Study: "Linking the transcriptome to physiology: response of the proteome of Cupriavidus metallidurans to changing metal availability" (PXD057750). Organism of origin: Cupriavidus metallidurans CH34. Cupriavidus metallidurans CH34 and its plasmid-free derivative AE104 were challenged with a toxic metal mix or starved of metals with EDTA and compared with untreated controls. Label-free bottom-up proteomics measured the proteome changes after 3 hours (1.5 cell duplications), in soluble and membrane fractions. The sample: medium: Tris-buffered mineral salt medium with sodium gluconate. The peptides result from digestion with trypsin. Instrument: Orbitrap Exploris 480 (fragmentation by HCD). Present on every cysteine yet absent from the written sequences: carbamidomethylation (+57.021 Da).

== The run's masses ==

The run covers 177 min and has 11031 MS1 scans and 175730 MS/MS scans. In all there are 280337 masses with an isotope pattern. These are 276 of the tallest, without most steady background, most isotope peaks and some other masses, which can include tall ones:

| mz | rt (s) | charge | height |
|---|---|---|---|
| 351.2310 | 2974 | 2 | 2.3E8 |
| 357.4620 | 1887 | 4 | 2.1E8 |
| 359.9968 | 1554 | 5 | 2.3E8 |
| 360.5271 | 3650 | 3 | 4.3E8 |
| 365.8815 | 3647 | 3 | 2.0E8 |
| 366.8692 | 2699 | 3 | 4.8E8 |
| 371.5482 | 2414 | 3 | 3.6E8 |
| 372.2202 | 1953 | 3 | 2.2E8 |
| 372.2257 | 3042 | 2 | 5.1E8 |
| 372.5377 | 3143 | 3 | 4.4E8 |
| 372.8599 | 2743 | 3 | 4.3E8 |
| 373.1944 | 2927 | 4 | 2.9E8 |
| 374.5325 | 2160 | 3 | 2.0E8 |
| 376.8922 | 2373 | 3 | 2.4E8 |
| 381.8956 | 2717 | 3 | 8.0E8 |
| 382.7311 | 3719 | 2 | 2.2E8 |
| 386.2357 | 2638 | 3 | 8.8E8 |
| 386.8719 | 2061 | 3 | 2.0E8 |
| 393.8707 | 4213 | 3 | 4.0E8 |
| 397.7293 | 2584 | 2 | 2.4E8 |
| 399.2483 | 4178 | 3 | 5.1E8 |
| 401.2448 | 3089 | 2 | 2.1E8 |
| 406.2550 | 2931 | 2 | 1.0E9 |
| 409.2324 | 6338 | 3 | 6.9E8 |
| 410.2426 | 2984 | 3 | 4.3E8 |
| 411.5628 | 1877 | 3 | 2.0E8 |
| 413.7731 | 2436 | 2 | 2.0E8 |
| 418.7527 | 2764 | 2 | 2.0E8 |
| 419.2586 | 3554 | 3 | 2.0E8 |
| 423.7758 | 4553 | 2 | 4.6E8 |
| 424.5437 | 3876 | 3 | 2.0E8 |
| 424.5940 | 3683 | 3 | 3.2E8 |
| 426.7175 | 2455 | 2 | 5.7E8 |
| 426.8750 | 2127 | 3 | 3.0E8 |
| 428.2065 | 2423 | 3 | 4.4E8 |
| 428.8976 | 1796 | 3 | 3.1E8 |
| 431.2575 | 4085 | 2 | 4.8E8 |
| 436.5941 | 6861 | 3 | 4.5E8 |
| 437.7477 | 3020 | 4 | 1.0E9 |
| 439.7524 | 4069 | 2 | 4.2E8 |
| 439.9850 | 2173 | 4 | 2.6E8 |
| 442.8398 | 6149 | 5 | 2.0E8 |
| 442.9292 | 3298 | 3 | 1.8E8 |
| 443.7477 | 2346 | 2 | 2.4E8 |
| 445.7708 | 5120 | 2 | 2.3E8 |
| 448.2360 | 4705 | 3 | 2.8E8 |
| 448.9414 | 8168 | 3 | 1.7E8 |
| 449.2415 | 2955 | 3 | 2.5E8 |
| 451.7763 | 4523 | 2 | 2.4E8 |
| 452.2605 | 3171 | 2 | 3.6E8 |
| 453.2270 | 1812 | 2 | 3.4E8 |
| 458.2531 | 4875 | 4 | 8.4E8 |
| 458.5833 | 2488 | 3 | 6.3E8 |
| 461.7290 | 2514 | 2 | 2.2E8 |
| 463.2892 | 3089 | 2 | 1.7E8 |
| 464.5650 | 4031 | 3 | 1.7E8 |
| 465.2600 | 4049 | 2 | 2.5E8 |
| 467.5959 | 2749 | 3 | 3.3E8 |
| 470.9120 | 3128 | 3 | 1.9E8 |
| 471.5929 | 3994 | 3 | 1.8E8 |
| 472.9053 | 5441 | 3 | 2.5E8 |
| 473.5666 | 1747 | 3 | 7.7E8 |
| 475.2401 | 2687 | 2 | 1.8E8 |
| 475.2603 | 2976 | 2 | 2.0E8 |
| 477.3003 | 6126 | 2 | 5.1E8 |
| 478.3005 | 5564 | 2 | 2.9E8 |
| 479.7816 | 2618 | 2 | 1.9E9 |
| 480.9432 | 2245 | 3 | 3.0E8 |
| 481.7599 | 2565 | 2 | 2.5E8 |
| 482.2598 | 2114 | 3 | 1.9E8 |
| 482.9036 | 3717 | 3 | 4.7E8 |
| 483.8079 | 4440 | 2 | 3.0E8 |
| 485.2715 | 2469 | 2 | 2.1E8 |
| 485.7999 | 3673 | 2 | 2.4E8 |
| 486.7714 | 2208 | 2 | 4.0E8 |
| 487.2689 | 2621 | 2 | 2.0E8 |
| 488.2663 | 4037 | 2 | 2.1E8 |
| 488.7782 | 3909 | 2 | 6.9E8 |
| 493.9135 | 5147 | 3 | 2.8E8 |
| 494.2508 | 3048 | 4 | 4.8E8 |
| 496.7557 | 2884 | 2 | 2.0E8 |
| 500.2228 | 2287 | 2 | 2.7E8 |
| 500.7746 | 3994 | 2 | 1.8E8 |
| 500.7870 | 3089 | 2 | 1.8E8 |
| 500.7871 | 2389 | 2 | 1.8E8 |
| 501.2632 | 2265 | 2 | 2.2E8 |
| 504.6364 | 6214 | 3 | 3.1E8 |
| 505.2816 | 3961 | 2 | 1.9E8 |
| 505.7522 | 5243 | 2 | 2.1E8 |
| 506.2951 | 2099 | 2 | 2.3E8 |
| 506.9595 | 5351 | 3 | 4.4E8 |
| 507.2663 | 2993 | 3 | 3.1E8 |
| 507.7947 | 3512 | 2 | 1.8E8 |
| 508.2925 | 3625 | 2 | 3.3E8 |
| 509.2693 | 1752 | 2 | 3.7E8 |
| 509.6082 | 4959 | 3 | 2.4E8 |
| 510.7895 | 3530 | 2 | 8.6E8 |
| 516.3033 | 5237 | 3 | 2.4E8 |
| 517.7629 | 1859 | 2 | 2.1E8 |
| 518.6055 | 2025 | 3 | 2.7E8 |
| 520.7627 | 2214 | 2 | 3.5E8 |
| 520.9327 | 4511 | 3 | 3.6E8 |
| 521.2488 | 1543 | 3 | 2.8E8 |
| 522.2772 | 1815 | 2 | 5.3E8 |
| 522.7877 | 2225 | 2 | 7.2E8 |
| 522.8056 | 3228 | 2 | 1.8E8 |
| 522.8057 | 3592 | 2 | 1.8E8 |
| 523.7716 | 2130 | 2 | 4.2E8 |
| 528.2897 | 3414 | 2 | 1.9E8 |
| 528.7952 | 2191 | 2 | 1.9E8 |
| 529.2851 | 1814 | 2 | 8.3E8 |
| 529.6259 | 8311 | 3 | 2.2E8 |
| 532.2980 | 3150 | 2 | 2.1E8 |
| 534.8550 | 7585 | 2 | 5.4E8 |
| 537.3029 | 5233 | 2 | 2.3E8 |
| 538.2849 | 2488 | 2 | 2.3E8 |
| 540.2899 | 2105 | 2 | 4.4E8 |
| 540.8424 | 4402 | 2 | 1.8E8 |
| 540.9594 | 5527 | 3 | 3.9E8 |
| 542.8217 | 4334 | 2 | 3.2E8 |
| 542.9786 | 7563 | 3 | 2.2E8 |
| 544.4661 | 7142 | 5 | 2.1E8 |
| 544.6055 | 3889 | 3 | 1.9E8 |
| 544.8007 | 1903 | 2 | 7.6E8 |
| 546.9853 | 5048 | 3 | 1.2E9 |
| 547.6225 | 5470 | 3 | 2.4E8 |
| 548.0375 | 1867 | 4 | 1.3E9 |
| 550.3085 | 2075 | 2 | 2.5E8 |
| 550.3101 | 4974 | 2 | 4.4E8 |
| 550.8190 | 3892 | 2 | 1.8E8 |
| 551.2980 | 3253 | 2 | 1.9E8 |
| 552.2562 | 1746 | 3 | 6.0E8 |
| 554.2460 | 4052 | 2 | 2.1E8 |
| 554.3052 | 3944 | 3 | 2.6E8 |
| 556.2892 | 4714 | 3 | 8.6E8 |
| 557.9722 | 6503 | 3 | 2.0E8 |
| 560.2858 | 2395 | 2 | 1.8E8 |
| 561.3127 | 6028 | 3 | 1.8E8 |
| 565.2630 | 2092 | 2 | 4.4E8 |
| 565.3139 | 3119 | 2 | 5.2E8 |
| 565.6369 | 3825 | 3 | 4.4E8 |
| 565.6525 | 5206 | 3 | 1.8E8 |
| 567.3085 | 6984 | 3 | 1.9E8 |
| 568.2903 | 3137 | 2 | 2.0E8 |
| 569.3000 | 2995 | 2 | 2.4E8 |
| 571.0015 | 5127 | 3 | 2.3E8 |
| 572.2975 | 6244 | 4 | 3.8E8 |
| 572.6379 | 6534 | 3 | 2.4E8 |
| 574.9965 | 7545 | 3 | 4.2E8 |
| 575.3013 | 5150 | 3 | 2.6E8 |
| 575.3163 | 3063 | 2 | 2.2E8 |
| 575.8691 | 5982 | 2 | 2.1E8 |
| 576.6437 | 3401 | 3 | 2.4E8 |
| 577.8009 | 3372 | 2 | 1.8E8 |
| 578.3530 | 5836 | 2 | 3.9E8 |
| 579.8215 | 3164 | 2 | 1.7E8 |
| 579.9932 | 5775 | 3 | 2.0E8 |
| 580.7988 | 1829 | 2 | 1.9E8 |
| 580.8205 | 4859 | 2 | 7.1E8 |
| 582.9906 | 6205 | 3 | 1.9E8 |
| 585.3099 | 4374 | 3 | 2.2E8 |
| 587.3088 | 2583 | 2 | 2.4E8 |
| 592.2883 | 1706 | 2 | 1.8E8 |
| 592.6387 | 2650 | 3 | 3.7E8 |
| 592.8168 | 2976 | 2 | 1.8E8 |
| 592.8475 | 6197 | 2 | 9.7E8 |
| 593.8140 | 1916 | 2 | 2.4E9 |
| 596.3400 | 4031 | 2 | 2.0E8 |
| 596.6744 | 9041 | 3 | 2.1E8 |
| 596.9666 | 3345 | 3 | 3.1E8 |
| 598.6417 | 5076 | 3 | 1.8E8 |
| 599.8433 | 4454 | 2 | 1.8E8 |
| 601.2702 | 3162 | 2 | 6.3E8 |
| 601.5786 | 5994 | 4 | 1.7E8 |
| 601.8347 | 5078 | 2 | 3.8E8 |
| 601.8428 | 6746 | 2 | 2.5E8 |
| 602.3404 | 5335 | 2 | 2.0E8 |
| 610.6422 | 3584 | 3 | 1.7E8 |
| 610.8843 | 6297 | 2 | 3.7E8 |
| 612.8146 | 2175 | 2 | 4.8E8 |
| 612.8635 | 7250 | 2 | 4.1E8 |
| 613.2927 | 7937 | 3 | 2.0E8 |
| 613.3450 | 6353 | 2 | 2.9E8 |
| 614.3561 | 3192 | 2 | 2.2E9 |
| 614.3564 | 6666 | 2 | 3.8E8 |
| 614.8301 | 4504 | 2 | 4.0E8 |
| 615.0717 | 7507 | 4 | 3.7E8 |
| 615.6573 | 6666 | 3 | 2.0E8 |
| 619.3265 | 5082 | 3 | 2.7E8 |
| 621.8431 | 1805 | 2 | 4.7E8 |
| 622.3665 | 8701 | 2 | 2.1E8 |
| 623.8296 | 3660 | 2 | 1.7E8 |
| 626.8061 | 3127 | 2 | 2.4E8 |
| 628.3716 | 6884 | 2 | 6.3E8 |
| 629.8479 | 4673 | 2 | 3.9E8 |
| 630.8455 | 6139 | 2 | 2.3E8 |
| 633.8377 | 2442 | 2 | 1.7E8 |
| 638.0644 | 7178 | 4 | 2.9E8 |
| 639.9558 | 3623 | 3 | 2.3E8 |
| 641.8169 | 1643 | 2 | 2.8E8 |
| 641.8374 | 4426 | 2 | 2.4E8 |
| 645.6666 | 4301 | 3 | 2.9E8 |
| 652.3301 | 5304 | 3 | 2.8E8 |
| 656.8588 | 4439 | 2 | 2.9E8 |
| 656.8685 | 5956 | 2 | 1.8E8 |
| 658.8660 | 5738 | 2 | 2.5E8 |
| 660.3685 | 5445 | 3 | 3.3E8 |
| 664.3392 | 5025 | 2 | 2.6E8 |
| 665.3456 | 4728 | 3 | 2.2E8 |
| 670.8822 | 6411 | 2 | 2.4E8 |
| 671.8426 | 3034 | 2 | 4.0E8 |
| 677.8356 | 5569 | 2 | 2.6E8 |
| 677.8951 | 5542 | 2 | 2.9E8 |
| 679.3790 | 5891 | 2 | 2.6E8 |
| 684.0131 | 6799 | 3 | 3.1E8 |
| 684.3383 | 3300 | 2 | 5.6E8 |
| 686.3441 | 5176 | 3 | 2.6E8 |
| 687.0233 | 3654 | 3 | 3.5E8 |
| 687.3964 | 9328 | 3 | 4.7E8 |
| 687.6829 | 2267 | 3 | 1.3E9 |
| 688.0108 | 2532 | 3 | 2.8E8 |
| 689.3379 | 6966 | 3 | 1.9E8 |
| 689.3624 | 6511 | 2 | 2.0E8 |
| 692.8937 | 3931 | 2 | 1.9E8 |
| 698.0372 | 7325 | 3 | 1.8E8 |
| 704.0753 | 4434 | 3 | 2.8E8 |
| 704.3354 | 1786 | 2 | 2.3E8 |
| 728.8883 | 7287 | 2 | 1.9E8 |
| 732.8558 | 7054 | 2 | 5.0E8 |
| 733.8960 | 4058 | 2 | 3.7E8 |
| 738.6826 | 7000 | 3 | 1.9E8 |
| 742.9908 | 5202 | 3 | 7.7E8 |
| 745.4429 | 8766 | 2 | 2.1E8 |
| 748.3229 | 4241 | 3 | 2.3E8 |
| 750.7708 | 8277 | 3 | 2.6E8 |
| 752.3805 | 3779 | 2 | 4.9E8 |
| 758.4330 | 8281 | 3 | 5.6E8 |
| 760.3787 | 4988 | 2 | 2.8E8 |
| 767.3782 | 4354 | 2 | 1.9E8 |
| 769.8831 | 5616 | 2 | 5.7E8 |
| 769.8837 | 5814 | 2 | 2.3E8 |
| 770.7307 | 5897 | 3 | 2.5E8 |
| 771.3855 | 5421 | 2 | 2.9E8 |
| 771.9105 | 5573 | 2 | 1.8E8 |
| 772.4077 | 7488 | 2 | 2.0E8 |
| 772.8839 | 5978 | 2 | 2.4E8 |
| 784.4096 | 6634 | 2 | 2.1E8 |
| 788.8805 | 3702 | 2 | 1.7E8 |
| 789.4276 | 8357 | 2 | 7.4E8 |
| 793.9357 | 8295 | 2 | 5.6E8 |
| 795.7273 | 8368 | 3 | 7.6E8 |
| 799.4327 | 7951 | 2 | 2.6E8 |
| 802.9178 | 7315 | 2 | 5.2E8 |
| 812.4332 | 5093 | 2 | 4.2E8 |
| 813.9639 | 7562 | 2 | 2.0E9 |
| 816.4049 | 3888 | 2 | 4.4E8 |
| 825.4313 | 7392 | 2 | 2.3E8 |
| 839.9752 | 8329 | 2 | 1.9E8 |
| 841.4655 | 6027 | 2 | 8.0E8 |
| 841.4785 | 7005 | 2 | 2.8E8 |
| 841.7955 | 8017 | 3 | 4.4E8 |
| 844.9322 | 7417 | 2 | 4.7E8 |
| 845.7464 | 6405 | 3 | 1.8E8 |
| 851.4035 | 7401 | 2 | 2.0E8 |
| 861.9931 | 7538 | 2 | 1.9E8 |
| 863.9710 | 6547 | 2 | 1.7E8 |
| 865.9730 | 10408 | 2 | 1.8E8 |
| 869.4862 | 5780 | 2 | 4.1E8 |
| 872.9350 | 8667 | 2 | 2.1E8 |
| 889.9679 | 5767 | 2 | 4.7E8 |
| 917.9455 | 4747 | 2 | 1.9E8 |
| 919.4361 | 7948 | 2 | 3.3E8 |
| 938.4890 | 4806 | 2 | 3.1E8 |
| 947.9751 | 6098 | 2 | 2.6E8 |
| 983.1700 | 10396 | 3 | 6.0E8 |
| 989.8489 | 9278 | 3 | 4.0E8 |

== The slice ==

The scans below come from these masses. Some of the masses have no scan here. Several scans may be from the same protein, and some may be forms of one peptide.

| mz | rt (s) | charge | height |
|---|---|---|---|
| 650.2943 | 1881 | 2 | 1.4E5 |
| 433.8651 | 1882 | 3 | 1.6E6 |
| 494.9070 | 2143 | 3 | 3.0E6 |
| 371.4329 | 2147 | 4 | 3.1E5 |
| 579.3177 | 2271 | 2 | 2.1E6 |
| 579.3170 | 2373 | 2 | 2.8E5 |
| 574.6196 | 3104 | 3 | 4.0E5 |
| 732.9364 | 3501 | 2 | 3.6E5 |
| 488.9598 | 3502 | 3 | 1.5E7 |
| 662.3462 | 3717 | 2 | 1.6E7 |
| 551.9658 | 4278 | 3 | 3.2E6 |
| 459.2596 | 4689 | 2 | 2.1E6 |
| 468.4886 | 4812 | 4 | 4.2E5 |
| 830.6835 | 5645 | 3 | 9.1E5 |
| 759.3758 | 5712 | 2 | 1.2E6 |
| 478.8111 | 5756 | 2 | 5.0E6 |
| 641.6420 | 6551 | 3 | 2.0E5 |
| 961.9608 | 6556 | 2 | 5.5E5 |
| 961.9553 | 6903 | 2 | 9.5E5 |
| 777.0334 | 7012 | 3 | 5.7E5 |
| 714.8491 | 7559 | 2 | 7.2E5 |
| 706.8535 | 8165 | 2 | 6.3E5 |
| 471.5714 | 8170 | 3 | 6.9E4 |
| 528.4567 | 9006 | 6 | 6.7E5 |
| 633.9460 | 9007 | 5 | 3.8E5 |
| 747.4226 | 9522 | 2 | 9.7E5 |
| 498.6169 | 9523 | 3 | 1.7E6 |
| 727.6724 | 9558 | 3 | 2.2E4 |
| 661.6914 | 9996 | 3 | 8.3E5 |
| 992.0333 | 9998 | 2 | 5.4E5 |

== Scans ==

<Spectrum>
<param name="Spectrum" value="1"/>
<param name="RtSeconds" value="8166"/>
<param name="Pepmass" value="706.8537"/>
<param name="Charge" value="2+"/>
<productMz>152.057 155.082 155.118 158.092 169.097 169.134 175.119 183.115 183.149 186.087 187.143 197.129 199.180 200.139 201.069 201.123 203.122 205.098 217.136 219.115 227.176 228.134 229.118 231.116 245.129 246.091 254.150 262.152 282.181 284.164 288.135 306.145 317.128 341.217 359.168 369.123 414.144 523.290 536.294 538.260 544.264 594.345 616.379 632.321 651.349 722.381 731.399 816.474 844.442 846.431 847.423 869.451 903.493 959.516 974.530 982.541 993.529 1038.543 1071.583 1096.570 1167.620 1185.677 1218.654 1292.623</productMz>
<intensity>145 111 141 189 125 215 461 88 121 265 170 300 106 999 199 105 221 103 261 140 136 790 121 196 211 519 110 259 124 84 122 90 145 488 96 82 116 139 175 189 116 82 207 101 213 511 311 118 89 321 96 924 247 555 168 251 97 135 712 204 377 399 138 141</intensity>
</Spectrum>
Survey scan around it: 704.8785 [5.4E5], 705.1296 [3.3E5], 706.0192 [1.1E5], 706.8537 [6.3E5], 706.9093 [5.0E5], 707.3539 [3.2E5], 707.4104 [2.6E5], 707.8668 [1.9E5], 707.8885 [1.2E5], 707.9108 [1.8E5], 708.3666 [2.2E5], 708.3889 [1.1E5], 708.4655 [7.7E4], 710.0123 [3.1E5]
Peak identities: y1+ +R at 175.119, y2+ +S at 262.152, y4+ +FE at 538.260, y5+ +L at 651.349, y6+ +A at 722.381, y7+ +F at 869.451, y8+ +L at 982.541, y9+ +N at 1096.570, y10+ +A at 1167.620, b2+ +MN at 246.091, b3+ +A at 317.128, b5+ +NL at 544.264, y1-NH3+ at 158.092, y2-NH3+ at 245.129, y11-H2O++ at 632.321, b4-NH3+ at 414.144
Proposed sequence: MNANLFALFESR, 0.99
Protein: Acyl-CoA synthetase (AMP-forming)/AMP-acid ligase II (matB, Q1LJK9)
Probable co-eluting peptide: NILLIDDVLATGR, 2+, precursor 706.91. Ions: b2+ at 228.134, b3+ at 341.217, y6+ at 616.379, y8+ at 846.431, y9+ at 959.516, y11+ at 1185.677

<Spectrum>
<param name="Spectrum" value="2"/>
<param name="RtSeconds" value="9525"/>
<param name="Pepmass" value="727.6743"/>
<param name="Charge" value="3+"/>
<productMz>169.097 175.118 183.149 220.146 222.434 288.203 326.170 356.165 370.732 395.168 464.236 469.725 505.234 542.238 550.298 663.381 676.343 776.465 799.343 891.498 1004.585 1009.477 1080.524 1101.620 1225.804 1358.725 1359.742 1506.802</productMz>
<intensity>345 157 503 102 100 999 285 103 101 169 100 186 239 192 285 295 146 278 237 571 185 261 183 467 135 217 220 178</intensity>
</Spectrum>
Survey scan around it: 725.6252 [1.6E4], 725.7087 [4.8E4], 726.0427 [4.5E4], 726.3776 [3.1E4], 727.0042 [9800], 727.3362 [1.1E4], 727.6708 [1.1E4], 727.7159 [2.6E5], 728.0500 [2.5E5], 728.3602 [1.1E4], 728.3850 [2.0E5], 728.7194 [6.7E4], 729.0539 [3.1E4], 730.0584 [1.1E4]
Peak identities: -
Proposed sequence: unknown

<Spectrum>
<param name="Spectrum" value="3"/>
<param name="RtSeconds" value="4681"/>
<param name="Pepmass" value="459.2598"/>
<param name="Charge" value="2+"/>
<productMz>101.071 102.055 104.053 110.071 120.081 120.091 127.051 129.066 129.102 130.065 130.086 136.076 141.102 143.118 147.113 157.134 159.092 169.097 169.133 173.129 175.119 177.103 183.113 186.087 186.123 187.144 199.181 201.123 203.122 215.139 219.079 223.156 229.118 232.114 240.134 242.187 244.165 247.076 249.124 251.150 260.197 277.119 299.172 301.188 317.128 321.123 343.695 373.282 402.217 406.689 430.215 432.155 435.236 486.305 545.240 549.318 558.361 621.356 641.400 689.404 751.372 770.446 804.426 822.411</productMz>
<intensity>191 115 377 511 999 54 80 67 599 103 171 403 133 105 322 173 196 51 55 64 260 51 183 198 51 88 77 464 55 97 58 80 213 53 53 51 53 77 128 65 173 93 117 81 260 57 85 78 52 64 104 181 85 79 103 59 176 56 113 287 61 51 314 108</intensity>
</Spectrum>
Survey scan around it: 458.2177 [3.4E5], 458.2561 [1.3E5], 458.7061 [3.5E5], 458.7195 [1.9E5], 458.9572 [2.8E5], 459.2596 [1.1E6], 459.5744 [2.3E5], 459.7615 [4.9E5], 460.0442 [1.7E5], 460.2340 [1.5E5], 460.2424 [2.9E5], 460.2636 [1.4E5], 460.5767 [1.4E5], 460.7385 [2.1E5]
Peak identities: y1+ +K at 147.113, y2+ +L at 260.197, y3+ +I at 373.282, y5+ +GQ at 558.361, y6+ +M at 689.404, y7+ +D at 804.426, b2+ +LD at 229.118, b5+ +MGQ at 545.240, y1-H2O+ at 129.102, y1-NH3+ at 130.086, y2-H2O+ at 242.187, a2+ at 201.123, GQI internal at 299.172, MGQ internal at 317.128, MGQI internal at 430.215, DMGQ internal at 432.155, imm Q at 101.071, imm M at 104.053
Proposed sequence: LDMGQILK, 0.99
Protein: Acyl-CoA synthetase (AMP-forming)/AMP-acid ligase II (matB, Q1LJK9)

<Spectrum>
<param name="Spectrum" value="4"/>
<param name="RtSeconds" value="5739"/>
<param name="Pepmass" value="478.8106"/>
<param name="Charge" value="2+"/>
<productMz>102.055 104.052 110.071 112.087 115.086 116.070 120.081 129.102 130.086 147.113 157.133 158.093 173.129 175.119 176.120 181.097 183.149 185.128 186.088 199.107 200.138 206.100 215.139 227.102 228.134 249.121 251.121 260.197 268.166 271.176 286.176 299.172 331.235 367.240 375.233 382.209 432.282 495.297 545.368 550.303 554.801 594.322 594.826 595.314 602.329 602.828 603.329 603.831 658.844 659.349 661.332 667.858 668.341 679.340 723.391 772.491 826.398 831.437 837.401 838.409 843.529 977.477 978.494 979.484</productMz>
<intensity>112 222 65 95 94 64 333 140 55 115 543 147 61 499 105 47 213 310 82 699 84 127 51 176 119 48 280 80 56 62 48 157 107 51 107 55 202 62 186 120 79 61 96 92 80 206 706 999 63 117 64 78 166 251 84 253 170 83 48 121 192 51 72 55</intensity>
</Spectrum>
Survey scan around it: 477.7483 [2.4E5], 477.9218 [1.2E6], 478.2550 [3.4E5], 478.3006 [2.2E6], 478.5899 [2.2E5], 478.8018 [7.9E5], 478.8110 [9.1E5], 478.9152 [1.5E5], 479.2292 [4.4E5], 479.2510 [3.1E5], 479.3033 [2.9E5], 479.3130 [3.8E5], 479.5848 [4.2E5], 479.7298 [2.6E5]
Peak identities: y1+ +K at 147.113, y2+ +L at 260.197, y3+ +A at 331.235, y4+ +T at 432.282, y5+ +L at 545.368, y7+ +NL at 772.491, y8+ +A at 843.529, b2+ +LA at 185.128, b3+ +N at 299.172, y1-H2O+ at 129.102, y1-NH3+ at 130.086, a2+ at 157.133, a3+ at 271.176, LTA-H2O internal at 268.166, LTA internal at 286.176
Proposed sequence: LANLLTALK, 0.99
Protein: Acyl-CoA synthetase (AMP-forming)/AMP-acid ligase II (matB, Q1LJK9)

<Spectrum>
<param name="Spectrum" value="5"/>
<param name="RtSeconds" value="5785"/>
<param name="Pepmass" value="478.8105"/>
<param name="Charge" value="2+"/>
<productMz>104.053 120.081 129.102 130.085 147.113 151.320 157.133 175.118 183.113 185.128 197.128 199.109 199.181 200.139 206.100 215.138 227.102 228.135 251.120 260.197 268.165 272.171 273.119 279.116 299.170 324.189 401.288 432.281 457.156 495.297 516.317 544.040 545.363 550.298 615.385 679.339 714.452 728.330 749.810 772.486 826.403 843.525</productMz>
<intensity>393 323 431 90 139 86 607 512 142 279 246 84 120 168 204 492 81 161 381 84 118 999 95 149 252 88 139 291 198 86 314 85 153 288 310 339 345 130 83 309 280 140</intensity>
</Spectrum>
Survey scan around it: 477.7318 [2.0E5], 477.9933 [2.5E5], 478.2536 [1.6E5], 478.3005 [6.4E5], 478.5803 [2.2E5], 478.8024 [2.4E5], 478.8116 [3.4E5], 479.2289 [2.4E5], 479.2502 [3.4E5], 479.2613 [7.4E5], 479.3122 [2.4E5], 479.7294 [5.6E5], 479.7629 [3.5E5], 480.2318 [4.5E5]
Same precursor as scan 4. Recurring here: that scan's b2+, b3+, y1+, y2+, y4+, y5+, y7+ and y8+.
Peak identities: y1+ +K at 147.113, y2+ +L at 260.197, y4+ +TA at 432.281, y5+ +L at 545.363, y7+ +NL at 772.486, y8+ +A at 843.525, b2+ +LA at 185.128, b3+ +N at 299.170, y1-H2O+ at 129.102, y1-NH3+ at 130.085, a2+ at 157.133
Proposed sequence: LANLLTALK, 0.99
Protein: Acyl-CoA synthetase (AMP-forming)/AMP-acid ligase II (matB, Q1LJK9)

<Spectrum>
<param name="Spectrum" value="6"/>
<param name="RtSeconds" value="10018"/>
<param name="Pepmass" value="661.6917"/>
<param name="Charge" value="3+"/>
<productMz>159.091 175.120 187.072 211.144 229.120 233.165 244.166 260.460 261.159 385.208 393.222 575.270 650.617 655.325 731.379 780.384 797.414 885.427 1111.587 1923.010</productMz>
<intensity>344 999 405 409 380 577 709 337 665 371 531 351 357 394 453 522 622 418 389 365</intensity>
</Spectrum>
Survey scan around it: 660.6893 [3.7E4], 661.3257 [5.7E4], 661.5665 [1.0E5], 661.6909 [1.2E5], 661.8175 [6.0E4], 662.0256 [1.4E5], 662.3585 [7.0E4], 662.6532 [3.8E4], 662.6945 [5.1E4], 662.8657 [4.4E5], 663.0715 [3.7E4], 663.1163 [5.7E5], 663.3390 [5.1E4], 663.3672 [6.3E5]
Peak identities: y1+ +R at 175.120, y3+ +AF at 393.222, y5+ +FD at 655.325, y7+ +ET at 885.427, y9+ +LL at 1111.587, b2+ +LF at 261.159, y13-H2O++ at 731.379, a2+ at 233.165, DA internal at 187.072, PL internal at 211.144
Proposed sequence: LFVSGSAPLLLETFDAFR, 0.90
Protein: Acyl-CoA synthetase (AMP-forming)/AMP-acid ligase II (matB, Q1LJK9)

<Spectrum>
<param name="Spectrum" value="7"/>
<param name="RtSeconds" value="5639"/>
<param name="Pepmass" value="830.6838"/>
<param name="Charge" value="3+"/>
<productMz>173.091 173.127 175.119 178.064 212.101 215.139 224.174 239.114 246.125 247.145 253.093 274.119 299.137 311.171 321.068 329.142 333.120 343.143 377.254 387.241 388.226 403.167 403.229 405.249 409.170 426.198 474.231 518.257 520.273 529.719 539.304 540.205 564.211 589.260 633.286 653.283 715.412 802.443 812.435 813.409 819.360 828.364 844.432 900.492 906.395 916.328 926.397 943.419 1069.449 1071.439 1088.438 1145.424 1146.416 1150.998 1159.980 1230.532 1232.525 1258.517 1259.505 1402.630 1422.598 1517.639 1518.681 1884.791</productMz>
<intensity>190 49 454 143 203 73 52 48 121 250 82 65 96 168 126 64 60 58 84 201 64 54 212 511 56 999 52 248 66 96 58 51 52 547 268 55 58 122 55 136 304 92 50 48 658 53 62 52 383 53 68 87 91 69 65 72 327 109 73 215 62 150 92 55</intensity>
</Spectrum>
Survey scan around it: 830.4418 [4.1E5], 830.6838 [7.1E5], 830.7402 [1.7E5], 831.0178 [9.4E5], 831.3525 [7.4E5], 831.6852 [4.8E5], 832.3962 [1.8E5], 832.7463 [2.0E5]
Peak identities: y1+ +R at 175.119, y3+ +LD at 403.229, y4+ +D at 518.257, y5+ +D at 633.286, y6+ +W at 819.360, y7+ +S at 906.395, y8+ +Y at 1069.449, y9+ +Y at 1232.525, y11+ +GL at 1402.630, y12+ +D at 1517.639, y15+ +ETH at 1884.791, b2+ +TA at 173.091, b3+ +C at 333.120, b10+ at 1145.424, b11+ +L at 1258.517, b10-H2O++ at 564.211
Proposed sequence: TACCIETHDGLYYSWDDLDR, 0.99
Protein: Acyl-CoA synthetase (AMP-forming)/AMP-acid ligase II (matB, Q1LJK9)

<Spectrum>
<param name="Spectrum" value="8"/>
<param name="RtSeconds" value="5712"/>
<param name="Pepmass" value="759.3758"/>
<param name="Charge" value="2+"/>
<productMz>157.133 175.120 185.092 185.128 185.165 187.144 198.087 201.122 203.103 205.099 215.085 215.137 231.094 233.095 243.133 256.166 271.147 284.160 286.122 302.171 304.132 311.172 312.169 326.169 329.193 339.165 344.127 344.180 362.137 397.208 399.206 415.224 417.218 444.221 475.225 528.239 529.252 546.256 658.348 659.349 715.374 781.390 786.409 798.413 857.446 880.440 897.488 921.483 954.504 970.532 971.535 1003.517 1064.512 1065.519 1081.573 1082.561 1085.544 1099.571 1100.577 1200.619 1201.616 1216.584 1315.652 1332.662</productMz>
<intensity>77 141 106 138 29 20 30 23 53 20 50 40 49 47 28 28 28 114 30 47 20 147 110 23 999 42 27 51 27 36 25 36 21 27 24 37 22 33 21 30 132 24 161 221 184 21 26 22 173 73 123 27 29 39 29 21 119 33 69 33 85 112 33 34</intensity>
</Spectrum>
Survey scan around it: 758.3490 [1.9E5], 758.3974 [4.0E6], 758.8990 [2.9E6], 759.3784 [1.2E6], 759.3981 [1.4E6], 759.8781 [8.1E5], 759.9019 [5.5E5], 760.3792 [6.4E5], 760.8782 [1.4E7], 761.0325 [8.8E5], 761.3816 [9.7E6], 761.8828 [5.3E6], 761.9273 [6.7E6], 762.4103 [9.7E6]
Peak identities: y1+ +R at 175.120, y6+ at 798.413, y7+ +V at 897.488, y8+ +G at 954.504, y9+ +M at 1085.544, y10+ +M at 1216.584, y11+ +V at 1315.652, b2+ +TT at 203.103, b3+ +V at 302.171, y6-NH3+ at 781.390, b2-H2O+ at 185.092, b3-H2O+ at 284.160
Proposed sequence: TTVMMGVPTYYVR, 0.99
Protein: Acyl-CoA synthetase (AMP-forming)/AMP-acid ligase II (matB, Q1LJK9)
Probable co-eluting peptide: LAMTELAAGTLDPGR, 2+, precursor 758.40. Ions: b2+ at 185.128, y3+ at 329.193, b4+ at 417.218, y4+ at 444.221, b5+ at 546.256, y6+ at 658.348, y7+ at 715.374, y8+ at 786.409, y9+ at 857.446, y10+ at 970.532, y11+ at 1099.571, y12+ at 1200.619

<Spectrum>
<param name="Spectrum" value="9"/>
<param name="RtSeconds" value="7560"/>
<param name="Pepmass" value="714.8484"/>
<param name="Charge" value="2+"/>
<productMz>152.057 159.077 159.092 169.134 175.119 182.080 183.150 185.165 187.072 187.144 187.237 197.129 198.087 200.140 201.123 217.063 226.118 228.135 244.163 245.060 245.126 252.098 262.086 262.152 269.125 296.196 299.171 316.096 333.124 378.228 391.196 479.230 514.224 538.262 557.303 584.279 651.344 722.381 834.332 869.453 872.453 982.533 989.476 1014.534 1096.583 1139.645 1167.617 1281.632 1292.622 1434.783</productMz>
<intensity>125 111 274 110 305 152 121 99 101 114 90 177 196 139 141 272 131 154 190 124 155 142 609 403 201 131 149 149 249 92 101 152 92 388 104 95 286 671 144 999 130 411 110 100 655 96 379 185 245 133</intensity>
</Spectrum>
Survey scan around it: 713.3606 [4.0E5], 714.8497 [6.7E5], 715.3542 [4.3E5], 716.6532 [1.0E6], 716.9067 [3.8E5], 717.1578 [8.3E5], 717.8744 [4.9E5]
Against scan 1, this peptide measures about 15.99 Da heavier. Shared peaks include that scan's y2+, y4+, y5+, y6+, y7+, y8+, y9+ and y10+. Shifted by that mass: scan 1's b2+ to 262.086, b3+ to 333.124.
Peak identities: y1+ +R at 175.119, y2+ +S at 262.152, y3+ +E at 391.196, y4+ +F at 538.262, y5+ +L at 651.344, y6+ +A at 722.381, y7+ +F at 869.453, y8+ +L at 982.533, y9+ +N at 1096.583, y10+ +A at 1167.617, b2+ +M[+15.9949]N at 262.086, b3+ +A at 333.124, y2-NH3+ at 245.126, b2-CH4SO+ at 198.087, b2-NH3+ at 245.060, b3-CH4SO+ at 269.125, b3-NH3+ at 316.096, NL-CO internal at 200.140, NL internal at 228.135, ANL internal at 299.171
Proposed sequence: M[+15.9949]NANLFALFESR, 0.99
Protein: Acyl-CoA synthetase (AMP-forming)/AMP-acid ligase II (matB, Q1LJK9)

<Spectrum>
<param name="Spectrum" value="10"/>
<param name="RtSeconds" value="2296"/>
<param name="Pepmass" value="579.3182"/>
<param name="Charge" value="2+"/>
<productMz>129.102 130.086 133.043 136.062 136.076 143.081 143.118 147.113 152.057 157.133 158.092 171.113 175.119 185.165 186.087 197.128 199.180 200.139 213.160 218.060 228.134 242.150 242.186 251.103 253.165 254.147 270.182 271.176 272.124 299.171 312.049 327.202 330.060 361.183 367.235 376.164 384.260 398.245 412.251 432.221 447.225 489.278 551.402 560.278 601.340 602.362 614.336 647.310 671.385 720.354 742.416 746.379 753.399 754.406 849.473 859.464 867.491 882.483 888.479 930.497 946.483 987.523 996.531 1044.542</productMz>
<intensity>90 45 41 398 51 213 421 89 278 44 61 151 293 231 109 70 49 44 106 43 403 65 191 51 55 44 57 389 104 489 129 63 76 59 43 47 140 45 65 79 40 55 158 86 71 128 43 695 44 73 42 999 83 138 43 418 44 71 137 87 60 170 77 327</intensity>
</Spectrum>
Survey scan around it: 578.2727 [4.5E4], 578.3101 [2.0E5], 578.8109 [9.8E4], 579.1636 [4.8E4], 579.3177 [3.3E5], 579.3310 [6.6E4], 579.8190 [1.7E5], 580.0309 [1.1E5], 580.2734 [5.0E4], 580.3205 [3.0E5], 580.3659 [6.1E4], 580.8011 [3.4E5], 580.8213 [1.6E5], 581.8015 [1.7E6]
Peak identities: y1+ +R at 175.119, y3+ +GE at 361.183, y4+ +A at 432.221, y5+ +Q at 560.278, y6+ +S at 647.310, y7+ +V at 746.379, y8+ +I at 859.464, y9+ +A at 930.497, y10+ +G at 987.523, y11+ +G at 1044.542, b2+ +LG at 171.113, b3+ +G at 228.134, b4+ +A at 299.171, b5+ +I at 412.251, y1-NH3+ at 158.092, a2+ at 143.118, a3+ at 200.139, a4+ at 271.176, a5+ at 384.260, IV-CO internal at 185.165, GGA internal at 186.087, IV internal at 213.160, GAI internal at 242.150
Proposed sequence: LGGAIVSQAGER, 0.99
Protein: Acyl-CoA synthetase (AMP-forming)/AMP-acid ligase II (matB, Q1LJK9)

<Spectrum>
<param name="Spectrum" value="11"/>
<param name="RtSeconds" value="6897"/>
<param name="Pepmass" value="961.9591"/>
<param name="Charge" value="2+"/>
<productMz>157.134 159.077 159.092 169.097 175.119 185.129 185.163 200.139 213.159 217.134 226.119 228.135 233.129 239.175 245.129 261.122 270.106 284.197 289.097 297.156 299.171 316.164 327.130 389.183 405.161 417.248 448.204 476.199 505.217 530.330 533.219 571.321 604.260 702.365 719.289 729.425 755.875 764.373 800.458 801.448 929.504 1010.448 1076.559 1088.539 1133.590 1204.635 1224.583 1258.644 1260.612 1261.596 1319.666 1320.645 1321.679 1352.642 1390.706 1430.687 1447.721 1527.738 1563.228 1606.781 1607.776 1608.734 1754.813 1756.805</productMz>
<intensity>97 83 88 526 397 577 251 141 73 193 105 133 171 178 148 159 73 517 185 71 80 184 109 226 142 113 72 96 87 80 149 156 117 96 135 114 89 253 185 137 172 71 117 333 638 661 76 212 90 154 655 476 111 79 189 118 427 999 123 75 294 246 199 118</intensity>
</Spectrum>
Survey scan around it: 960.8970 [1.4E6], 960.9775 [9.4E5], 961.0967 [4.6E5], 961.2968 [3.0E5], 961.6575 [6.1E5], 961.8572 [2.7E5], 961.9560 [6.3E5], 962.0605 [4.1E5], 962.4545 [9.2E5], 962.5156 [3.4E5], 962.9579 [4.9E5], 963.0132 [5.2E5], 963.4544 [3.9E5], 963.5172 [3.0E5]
Peak identities: y1+ +R at 175.119, y3+ +LE at 417.248, y4+ +L at 530.330, y6+ +AQ at 729.425, y7+ +A at 800.458, y8+ +E at 929.504, y9+ +F at 1076.559, y10+ +G at 1133.590, y11+ +A at 1204.635, y15+ at 1606.781, b2+ +AP at 169.097, b3+ +F at 316.164, b4+ +C at 476.199, b5+ +G at 533.219, b6+ +A at 604.260, a4+ at 448.204, CGA internal at 289.097, PFC internal at 405.161, y15+ 13C at 1607.776
Proposed sequence: APFCGANAGFEAAQLLER with an M+1 precursor, 0.90
Protein: DUF484 family protein (Rmet_0056, Q1LSD4)

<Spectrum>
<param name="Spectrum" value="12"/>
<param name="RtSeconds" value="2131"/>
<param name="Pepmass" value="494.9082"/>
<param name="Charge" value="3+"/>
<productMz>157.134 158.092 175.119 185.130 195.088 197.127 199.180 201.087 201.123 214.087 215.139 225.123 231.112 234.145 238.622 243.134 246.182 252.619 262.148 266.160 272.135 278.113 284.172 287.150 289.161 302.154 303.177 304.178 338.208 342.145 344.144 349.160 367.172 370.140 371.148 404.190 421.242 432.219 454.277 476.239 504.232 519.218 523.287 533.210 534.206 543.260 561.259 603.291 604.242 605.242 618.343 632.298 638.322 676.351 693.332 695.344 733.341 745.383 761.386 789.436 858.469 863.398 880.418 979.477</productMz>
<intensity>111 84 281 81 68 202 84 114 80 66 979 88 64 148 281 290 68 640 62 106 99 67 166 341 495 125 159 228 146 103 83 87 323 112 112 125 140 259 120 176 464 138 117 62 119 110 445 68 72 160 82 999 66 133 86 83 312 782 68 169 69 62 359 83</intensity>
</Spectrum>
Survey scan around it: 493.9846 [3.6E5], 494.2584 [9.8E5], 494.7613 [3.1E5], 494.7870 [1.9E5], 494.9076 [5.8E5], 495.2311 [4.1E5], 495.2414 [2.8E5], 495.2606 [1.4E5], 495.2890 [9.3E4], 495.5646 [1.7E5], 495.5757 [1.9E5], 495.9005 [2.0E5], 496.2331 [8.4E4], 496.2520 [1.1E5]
Peak identities: y1+ +R at 175.119, y2+ +N at 289.161, y3+ +D at 404.190, y4+ +D at 519.218, y5+ +L at 632.298, y6+ +T at 733.341, y7+ +F at 880.418, y8+ +V at 979.477, b2+ +HG at 195.088, b4+ +TA at 367.172, b5+ +H at 504.232, b5++ at 252.619, b6+ +V at 603.291, b6++ at 302.154, y1-NH3+ at 158.092, y2-NH3+ at 272.135, y7-NH3+ at 863.398, b4-H2O+ at 349.160, a5+ at 476.239, LDD internal at 344.144
Proposed sequence: HGTAHVFTLDDNR, 0.99
Protein: Acyl-CoA synthetase (AMP-forming)/AMP-acid ligase II (matB, Q1LJK9)

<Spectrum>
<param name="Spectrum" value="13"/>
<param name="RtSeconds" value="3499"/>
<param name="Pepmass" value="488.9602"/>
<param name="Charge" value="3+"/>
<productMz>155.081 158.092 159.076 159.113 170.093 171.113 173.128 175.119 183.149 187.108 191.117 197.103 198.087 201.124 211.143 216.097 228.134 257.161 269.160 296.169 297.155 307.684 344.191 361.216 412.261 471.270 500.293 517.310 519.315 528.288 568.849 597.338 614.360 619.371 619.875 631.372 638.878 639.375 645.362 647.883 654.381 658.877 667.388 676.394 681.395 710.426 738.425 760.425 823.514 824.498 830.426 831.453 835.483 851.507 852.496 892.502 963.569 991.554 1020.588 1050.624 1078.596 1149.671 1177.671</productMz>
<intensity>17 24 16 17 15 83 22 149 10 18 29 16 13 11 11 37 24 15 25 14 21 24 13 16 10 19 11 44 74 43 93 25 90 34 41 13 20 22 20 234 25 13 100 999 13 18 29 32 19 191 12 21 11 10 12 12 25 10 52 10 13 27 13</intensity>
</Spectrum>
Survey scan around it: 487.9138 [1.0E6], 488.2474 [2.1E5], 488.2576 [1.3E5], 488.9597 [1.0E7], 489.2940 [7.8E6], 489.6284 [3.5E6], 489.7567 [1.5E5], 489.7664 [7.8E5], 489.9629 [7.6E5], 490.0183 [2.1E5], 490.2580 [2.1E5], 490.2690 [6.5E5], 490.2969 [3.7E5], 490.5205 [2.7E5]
Peak identities: y1+ +R at 175.119, y3+ +SV at 361.216, y5+ +GV at 517.310, y6+ +P at 614.360, y6++ at 307.684, y8+ +PL at 824.498, y10++ +GR at 519.315, y11++ +V at 568.849, y12++ +T at 619.371, y13++ +G at 647.883, y14++ +G at 676.394, b2+ +IG at 171.113, b3+ +G at 228.134, b8+ at 738.425, b9+ +L at 851.507, y1-NH3+ at 158.092, y2-NH3+ at 257.161, y3-NH3+ at 344.191, y6-NH3+ at 597.338, y7-NH3+ at 710.426, y9-NH3+ at 963.569, y10-NH3+ at 1020.588, y13-H2O++ at 638.878, y13-NH3++ at 639.375, y14-H2O++ at 667.388, a9+ at 823.514, PG internal at 155.081, GT internal at 159.076, VS-CO internal at 159.113, TV-CO internal at 173.128, PL-CO internal at 183.149, VS internal at 187.108, GGT-H2O internal at 198.087, TV internal at 201.124, PL internal at 211.143, GGT internal at 216.097, y12++ 13C at 619.875
Proposed sequence: IGGTVGRPLPGVSVR, 0.99
Protein: Acyl-CoA synthetase (AMP-forming)/AMP-acid ligase II (matB, Q1LJK9)

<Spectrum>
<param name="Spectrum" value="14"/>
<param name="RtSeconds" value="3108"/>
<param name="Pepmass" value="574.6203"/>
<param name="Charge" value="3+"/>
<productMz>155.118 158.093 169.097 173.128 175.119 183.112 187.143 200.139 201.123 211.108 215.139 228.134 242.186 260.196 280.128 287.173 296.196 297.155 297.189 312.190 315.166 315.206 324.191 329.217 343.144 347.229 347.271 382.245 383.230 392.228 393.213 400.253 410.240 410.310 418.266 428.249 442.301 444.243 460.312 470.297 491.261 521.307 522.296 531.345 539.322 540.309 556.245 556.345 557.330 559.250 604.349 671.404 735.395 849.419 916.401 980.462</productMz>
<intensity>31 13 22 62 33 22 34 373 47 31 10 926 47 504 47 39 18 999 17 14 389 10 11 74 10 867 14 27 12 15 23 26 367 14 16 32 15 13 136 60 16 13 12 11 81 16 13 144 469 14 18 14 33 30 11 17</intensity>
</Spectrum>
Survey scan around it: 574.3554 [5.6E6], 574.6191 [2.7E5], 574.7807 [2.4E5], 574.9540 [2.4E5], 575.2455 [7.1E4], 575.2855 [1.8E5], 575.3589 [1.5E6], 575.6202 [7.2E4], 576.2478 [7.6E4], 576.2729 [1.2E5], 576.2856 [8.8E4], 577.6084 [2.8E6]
Peak identities: y2+ +LK at 260.196, y4+ +GT at 418.266, y5+ +I at 531.345, y7+ +GM[+15.9949] at 735.395, b5+ at 559.250, b5++ at 280.128, b8+ +IDE at 916.401, y2-H2O+ at 242.186, y4-H2O+ at 400.253, y4-NH3++ at 201.123, y7-CH4SO+ at 671.404, b10-CH4SO+ at 980.462
Proposed sequence: KPGM[+15.9949]EIDEAGM[+15.9949]IGTLK, 0.60
Protein: Acyl-CoA synthetase (AMP-forming)/AMP-acid ligase II (matB, Q1LJK9), if the peptide is right

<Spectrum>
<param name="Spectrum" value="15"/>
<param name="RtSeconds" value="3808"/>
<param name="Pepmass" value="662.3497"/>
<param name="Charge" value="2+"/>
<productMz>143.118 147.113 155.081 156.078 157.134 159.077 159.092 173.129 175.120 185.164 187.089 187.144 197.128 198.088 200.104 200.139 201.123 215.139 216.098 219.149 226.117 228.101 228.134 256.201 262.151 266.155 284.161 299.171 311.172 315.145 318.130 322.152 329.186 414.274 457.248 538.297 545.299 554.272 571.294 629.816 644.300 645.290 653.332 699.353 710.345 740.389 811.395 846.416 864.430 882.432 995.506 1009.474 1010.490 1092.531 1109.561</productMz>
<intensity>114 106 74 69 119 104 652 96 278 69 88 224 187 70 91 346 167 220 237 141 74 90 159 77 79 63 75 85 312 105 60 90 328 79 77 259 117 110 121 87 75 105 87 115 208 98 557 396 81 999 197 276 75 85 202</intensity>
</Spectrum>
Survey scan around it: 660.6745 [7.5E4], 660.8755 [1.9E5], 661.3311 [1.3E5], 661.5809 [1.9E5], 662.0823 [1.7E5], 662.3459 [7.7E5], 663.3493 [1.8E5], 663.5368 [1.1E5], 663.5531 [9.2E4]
Peak identities: y1+ +R at 175.120, y2+ +S at 262.151, y4+ +YL at 538.297, y5+ +D at 653.332, y6+ +G at 710.345, y7+ +T at 811.395, y8+ +A at 882.432, y9+ +I at 995.506, y10+ +N at 1109.561, b2+ +IT at 215.139, b3+ +N at 329.186, y8-H2O+ at 864.430, y10-NH3+ at 1092.531, b2-H2O+ at 197.128, b3-H2O+ at 311.172, a2+ at 187.144, TG internal at 159.077, LS-CO internal at 173.129, TN-H2O internal at 198.088, NI-CO internal at 200.139, LS internal at 201.123, TN internal at 216.098, NI internal at 228.134, NIA internal at 299.171
Proposed sequence: ITNIATGDYLSR, 0.99
Protein: Fimbrial subunit (Rmet_1664, Q1LMT1)

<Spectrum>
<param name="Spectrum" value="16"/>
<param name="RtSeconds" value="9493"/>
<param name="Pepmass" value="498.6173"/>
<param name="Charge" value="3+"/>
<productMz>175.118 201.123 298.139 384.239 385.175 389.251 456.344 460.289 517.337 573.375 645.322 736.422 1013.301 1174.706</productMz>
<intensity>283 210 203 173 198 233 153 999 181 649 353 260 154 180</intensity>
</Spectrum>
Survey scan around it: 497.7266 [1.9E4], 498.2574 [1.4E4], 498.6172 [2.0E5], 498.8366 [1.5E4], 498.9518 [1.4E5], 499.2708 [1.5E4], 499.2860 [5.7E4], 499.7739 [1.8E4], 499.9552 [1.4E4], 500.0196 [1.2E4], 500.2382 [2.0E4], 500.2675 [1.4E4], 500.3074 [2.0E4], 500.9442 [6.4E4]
Peak identities: y1+ +R at 175.118, y3+ +TL at 389.251, y4+ +A at 460.289, y5+ +L at 573.375, y6+ +Y at 736.422, b4+ at 385.175, b6+ +LF at 645.322, PEA internal at 298.139
Proposed sequence: SPEALFLYLATLR, 0.99
Protein: Acyl-CoA synthetase (AMP-forming)/AMP-acid ligase II (matB, Q1LJK9)

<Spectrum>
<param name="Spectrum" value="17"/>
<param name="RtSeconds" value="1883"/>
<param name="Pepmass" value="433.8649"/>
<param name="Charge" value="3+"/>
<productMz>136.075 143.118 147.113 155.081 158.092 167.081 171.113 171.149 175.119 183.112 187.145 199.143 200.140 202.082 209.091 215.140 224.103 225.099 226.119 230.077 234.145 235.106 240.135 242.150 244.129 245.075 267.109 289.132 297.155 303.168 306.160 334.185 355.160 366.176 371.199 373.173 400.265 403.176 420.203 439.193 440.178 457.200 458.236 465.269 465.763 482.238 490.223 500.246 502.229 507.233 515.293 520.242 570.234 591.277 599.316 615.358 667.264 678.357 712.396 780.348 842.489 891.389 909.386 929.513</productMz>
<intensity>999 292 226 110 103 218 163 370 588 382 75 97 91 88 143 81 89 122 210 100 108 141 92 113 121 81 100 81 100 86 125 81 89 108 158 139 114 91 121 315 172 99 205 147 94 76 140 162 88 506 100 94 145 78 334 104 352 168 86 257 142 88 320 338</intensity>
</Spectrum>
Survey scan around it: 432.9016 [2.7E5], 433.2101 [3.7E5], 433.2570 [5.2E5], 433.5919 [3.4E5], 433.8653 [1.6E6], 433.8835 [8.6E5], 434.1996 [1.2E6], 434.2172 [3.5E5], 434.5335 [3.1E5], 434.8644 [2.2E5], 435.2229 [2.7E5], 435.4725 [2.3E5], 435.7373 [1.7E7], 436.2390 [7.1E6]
Peak identities: y1+ +R at 175.119, y2+ +M at 306.160, y3+ +N at 420.203, y4+ +S at 507.233, y5+ +C at 667.264, y6+ +L at 780.348, y7+ +E at 909.386, b4+ at 520.242, y1-NH3+ at 158.092, y2-NH3+ at 289.132, y3-NH3+ at 403.176, y7-H2O+ at 891.389, b4-H2O+ at 502.229, a2+ at 235.106, DKE-H2O internal at 355.160, DKE internal at 373.173
Proposed sequence: FDKELCSNMR, 0.99
Protein: Acyl-CoA synthetase (AMP-forming)/AMP-acid ligase II (matB, Q1LJK9)

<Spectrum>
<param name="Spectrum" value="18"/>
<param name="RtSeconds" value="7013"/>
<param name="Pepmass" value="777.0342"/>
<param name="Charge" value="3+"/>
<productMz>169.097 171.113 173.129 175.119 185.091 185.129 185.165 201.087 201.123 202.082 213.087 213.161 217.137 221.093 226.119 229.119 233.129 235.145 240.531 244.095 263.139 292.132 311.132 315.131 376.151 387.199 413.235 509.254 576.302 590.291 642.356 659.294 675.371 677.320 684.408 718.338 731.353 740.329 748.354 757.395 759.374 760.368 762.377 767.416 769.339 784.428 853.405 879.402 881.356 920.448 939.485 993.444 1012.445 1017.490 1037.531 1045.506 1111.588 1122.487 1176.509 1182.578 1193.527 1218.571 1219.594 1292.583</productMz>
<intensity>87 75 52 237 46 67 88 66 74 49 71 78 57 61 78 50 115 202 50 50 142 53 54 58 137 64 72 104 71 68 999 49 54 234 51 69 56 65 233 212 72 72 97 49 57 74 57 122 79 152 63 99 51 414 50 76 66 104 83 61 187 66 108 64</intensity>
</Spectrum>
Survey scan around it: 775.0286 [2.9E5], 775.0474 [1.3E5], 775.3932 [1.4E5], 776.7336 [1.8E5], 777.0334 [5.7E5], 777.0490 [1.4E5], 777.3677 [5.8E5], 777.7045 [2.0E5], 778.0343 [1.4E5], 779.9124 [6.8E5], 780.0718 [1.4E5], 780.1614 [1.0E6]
Peak identities: y1+ +R at 175.119, y6+ at 642.356, y8+ +YD at 920.448, y9+ +P at 1017.490, y9++ at 509.254, y11+ +SN at 1218.571, b2+ +YG at 221.093, b9+ at 1012.445, b8-H2O+ at 881.356, PYD internal at 376.151
Proposed sequence: YGMSETVMLVSNPYDPALGER, 0.90
Protein: Acyl-CoA synthetase (AMP-forming)/AMP-acid ligase II (matB, Q1LJK9)

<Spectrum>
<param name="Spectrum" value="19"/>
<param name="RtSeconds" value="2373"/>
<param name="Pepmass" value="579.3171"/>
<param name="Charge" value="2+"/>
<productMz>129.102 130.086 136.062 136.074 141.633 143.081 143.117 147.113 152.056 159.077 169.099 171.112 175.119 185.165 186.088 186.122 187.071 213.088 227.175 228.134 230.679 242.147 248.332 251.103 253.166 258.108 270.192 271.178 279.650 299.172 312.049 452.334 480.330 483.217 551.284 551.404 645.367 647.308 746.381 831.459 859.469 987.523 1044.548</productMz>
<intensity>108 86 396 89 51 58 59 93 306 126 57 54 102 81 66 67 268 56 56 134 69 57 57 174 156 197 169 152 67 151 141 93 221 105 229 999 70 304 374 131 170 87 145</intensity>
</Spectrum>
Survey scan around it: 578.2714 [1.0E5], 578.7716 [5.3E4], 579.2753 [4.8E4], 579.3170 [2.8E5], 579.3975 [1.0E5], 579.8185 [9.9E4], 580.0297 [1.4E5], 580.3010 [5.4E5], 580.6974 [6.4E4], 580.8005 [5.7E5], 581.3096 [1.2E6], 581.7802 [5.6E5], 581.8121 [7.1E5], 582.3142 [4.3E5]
Same precursor as scan 10. The peaks in common include scan 10's b3+, b4+, y1+, y6+, y7+, y8+, y10+ and y11+.
Peak identities: y1+ +R at 175.119, y6+ at 647.308, y7+ +V at 746.381, y8+ +I at 859.469, y10+ +GA at 987.523, y11+ +G at 1044.548, b2+ +LG at 171.112, b3+ +G at 228.134, b4+ +A at 299.172, a2+ at 143.117, a4+ at 271.178, GGA internal at 186.088, AGE internal at 258.108
Proposed sequence: LGGAIVSQAGER, 0.99
Protein: Acyl-CoA synthetase (AMP-forming)/AMP-acid ligase II (matB, Q1LJK9)

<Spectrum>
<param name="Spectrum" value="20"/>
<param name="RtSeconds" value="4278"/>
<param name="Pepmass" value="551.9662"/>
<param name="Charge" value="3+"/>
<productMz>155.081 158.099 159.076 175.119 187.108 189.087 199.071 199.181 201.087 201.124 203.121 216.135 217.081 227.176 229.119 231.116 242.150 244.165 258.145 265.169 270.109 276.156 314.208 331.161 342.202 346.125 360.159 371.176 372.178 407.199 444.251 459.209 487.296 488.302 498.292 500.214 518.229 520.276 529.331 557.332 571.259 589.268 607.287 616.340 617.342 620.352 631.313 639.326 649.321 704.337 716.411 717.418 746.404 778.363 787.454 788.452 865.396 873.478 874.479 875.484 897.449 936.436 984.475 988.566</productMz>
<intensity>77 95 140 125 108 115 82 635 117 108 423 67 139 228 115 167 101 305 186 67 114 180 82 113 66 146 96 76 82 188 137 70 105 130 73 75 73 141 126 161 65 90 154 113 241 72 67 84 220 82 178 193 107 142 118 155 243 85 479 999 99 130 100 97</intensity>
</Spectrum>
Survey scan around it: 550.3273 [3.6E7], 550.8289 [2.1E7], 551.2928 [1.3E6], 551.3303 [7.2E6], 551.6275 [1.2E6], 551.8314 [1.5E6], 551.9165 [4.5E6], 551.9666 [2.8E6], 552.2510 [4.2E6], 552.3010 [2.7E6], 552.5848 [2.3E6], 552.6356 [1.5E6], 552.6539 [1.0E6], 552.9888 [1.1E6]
Peak identities: y2+ +PK at 244.165, y5+ +NVY at 620.352, y8+ +GGY at 897.449, y9+ +S at 984.475, b2+ +SK at 216.135, b3+ +D at 331.161, b4+ +L at 444.251, b5+ +I at 557.332
Proposed sequence: SKDLIISGGYNVYPK, 0.90
Protein: Acyl-CoA synthetase (AMP-forming)/AMP-acid ligase II (matB, Q1LJK9)
Probable co-eluting peptide: MVESAAEASEELMEK, 3+, precursor 551.92. Ions: b2+ at 231.116, y2+ at 276.156, b3+ at 360.159, y3+ at 407.199, b5+ at 518.229, b6+ at 589.268, y5+ at 649.321, y6+ at 778.363, y7+ at 865.396, y8+ at 936.436

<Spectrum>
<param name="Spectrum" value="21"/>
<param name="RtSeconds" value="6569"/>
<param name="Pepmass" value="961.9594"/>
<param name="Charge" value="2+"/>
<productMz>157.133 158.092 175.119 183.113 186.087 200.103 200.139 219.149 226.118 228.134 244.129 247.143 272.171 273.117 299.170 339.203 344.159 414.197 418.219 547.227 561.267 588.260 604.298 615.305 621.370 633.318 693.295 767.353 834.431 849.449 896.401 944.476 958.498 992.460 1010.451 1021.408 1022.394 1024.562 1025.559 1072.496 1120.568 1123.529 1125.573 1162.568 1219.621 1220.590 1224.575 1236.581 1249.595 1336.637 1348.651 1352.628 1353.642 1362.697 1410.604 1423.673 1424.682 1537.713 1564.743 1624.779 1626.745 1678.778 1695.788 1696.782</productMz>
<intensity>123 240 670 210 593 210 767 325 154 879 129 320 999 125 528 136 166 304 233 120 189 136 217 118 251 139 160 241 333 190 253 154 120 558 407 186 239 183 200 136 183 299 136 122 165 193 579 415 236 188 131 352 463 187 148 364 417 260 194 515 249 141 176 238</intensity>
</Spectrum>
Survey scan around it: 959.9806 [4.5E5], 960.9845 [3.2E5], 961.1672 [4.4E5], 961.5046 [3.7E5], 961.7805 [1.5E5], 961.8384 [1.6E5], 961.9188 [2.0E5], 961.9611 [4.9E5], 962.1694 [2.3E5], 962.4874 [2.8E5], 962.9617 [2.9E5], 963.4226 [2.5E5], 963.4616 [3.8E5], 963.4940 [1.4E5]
Peak identities: y1+ +R at 175.119, y3+ +GW at 418.219, y4+ +W at 604.298, y5+ +Y at 767.353, y6+ +E at 896.401, y7+ +N at 1010.451, y8+ +L at 1123.529, y9+ +T at 1224.575, y10+ +Q at 1352.628, y11+ +A at 1423.673, y12+ +N at 1537.713, y14+ +AS at 1695.788, b2+ +NL at 228.134, b3+ +A at 299.170, y1-NH3+ at 158.092, a2+ at 200.139, ASN internal at 273.117, y10+ 13C at 1353.642, y11+ 13C at 1424.682, y14+ 13C at 1696.782
Proposed sequence: NLASNAQTLNEYWGWR, 0.99
Protein: Acyl-CoA synthetase (AMP-forming)/AMP-acid ligase II (matB, Q1LJK9)

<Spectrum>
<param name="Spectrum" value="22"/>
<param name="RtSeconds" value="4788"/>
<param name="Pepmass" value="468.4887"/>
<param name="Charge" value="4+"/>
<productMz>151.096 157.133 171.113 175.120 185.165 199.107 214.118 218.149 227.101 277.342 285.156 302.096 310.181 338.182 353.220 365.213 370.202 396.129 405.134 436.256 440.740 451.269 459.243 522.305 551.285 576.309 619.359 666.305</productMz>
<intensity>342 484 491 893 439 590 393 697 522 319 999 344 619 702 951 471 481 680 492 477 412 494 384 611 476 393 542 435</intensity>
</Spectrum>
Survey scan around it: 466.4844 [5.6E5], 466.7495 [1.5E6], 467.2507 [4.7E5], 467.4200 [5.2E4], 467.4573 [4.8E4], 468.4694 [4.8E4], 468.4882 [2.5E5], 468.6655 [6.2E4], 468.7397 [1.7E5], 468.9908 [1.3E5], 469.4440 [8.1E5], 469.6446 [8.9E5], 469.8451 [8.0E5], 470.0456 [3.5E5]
Peak identities: -
Proposed sequence: no reliable match

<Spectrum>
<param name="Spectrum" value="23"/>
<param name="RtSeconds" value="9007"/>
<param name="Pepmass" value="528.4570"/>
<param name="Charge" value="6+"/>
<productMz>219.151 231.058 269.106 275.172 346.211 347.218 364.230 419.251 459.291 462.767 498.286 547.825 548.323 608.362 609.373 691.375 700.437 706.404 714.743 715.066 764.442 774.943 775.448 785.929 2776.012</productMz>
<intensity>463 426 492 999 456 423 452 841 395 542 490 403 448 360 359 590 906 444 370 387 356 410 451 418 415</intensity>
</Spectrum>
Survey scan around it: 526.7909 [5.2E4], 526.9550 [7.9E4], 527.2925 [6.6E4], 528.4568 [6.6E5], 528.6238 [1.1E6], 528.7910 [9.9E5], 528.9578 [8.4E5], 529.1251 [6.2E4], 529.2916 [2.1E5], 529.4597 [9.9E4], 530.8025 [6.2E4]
Peak identities: y3+ +GAK at 275.172, y4+ +A at 346.211, y5+ +L at 459.291, y8+ +GAL at 700.437, y9++ +H at 419.251, y10++ +S at 462.767, y11++ +A at 498.286, y12++ +V at 547.825, y15++ +GLF at 706.404, y16++ +H at 774.943, y21+++ at 714.743, b12++ at 691.375, HM internal at 269.106, y12++ 13C at 548.323, y16++ 13C at 775.448
Proposed sequence: SDDVLLHMLPIFHVHGLFVASHGALLAGAK, 0.90
Protein: Acyl-CoA synthetase (AMP-forming)/AMP-acid ligase II (matB, Q1LJK9)

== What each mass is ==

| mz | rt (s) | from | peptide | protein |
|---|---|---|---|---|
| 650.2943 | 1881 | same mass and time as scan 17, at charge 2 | FDKELCSNMR | matB |
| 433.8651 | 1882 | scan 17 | FDKELCSNMR | matB |
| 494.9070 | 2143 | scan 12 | HGTAHVFTLDDNR | matB |
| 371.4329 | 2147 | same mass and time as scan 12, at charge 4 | HGTAHVFTLDDNR | matB |
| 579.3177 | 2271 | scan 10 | LGGAIVSQAGER | matB |
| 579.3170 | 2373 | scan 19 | LGGAIVSQAGER | matB |
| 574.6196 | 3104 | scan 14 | KPGM[+15.9949]EIDEAGM[+15.9949]IGTLK (uncertain) | matB, if the peptide is right |
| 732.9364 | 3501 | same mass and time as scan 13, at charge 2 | IGGTVGRPLPGVSVR | matB |
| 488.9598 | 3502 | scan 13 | IGGTVGRPLPGVSVR | matB |
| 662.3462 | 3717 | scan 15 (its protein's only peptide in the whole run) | ITNIATGDYLSR | Fimbrial subunit (Q1LMT1) (rests on one peptide) |
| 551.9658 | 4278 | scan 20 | SKDLIISGGYNVYPK | matB |
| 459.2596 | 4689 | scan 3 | LDMGQILK | matB |
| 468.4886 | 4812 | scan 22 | unlabelled | - |
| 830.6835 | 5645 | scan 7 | TACCIETHDGLYYSWDDLDR | matB |
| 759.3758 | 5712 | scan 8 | TTVMMGVPTYYVR | matB |
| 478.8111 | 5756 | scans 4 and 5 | LANLLTALK | matB |
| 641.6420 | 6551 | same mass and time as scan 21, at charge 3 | NLASNAQTLNEYWGWR | matB |
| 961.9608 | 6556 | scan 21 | NLASNAQTLNEYWGWR | matB |
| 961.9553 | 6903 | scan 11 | APFCGANAGFEAAQLLER with an M+1 precursor | DUF484 family protein (Q1LSD4) |
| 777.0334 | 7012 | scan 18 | YGMSETVMLVSNPYDPALGER | matB |
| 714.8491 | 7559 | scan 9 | M[+15.9949]NANLFALFESR | matB |
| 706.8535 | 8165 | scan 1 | MNANLFALFESR | matB |
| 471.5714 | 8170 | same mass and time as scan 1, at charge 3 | MNANLFALFESR | matB |
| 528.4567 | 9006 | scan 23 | SDDVLLHMLPIFHVHGLFVASHGALLAGAK | matB |
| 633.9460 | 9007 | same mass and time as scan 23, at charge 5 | SDDVLLHMLPIFHVHGLFVASHGALLAGAK | matB |
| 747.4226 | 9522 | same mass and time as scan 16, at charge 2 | SPEALFLYLATLR | matB |
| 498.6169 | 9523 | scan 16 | SPEALFLYLATLR | matB |
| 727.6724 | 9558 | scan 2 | unlabelled | - |
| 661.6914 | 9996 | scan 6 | LFVSGSAPLLLETFDAFR | matB |
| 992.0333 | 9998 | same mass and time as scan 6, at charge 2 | LFVSGSAPLLLETFDAFR | matB |

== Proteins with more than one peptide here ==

- Scans 1, 3, 4, 5, 6, 7, 8, 9, 10, 12, 13, 16, 17, 18, 19, 20, 21 and 23: 15 peptides of Acyl-CoA synthetase (AMP-forming)/AMP-acid ligase II (matB, Q1LJK9). These scans cover residues 1-12, 18-37, 42-50, 64-76, 122-134, 181-226, 233-240, 245-257, 264-291, 302-337, 390-401 and 414-428 of its 517 residues. Scan 14 may belong here too.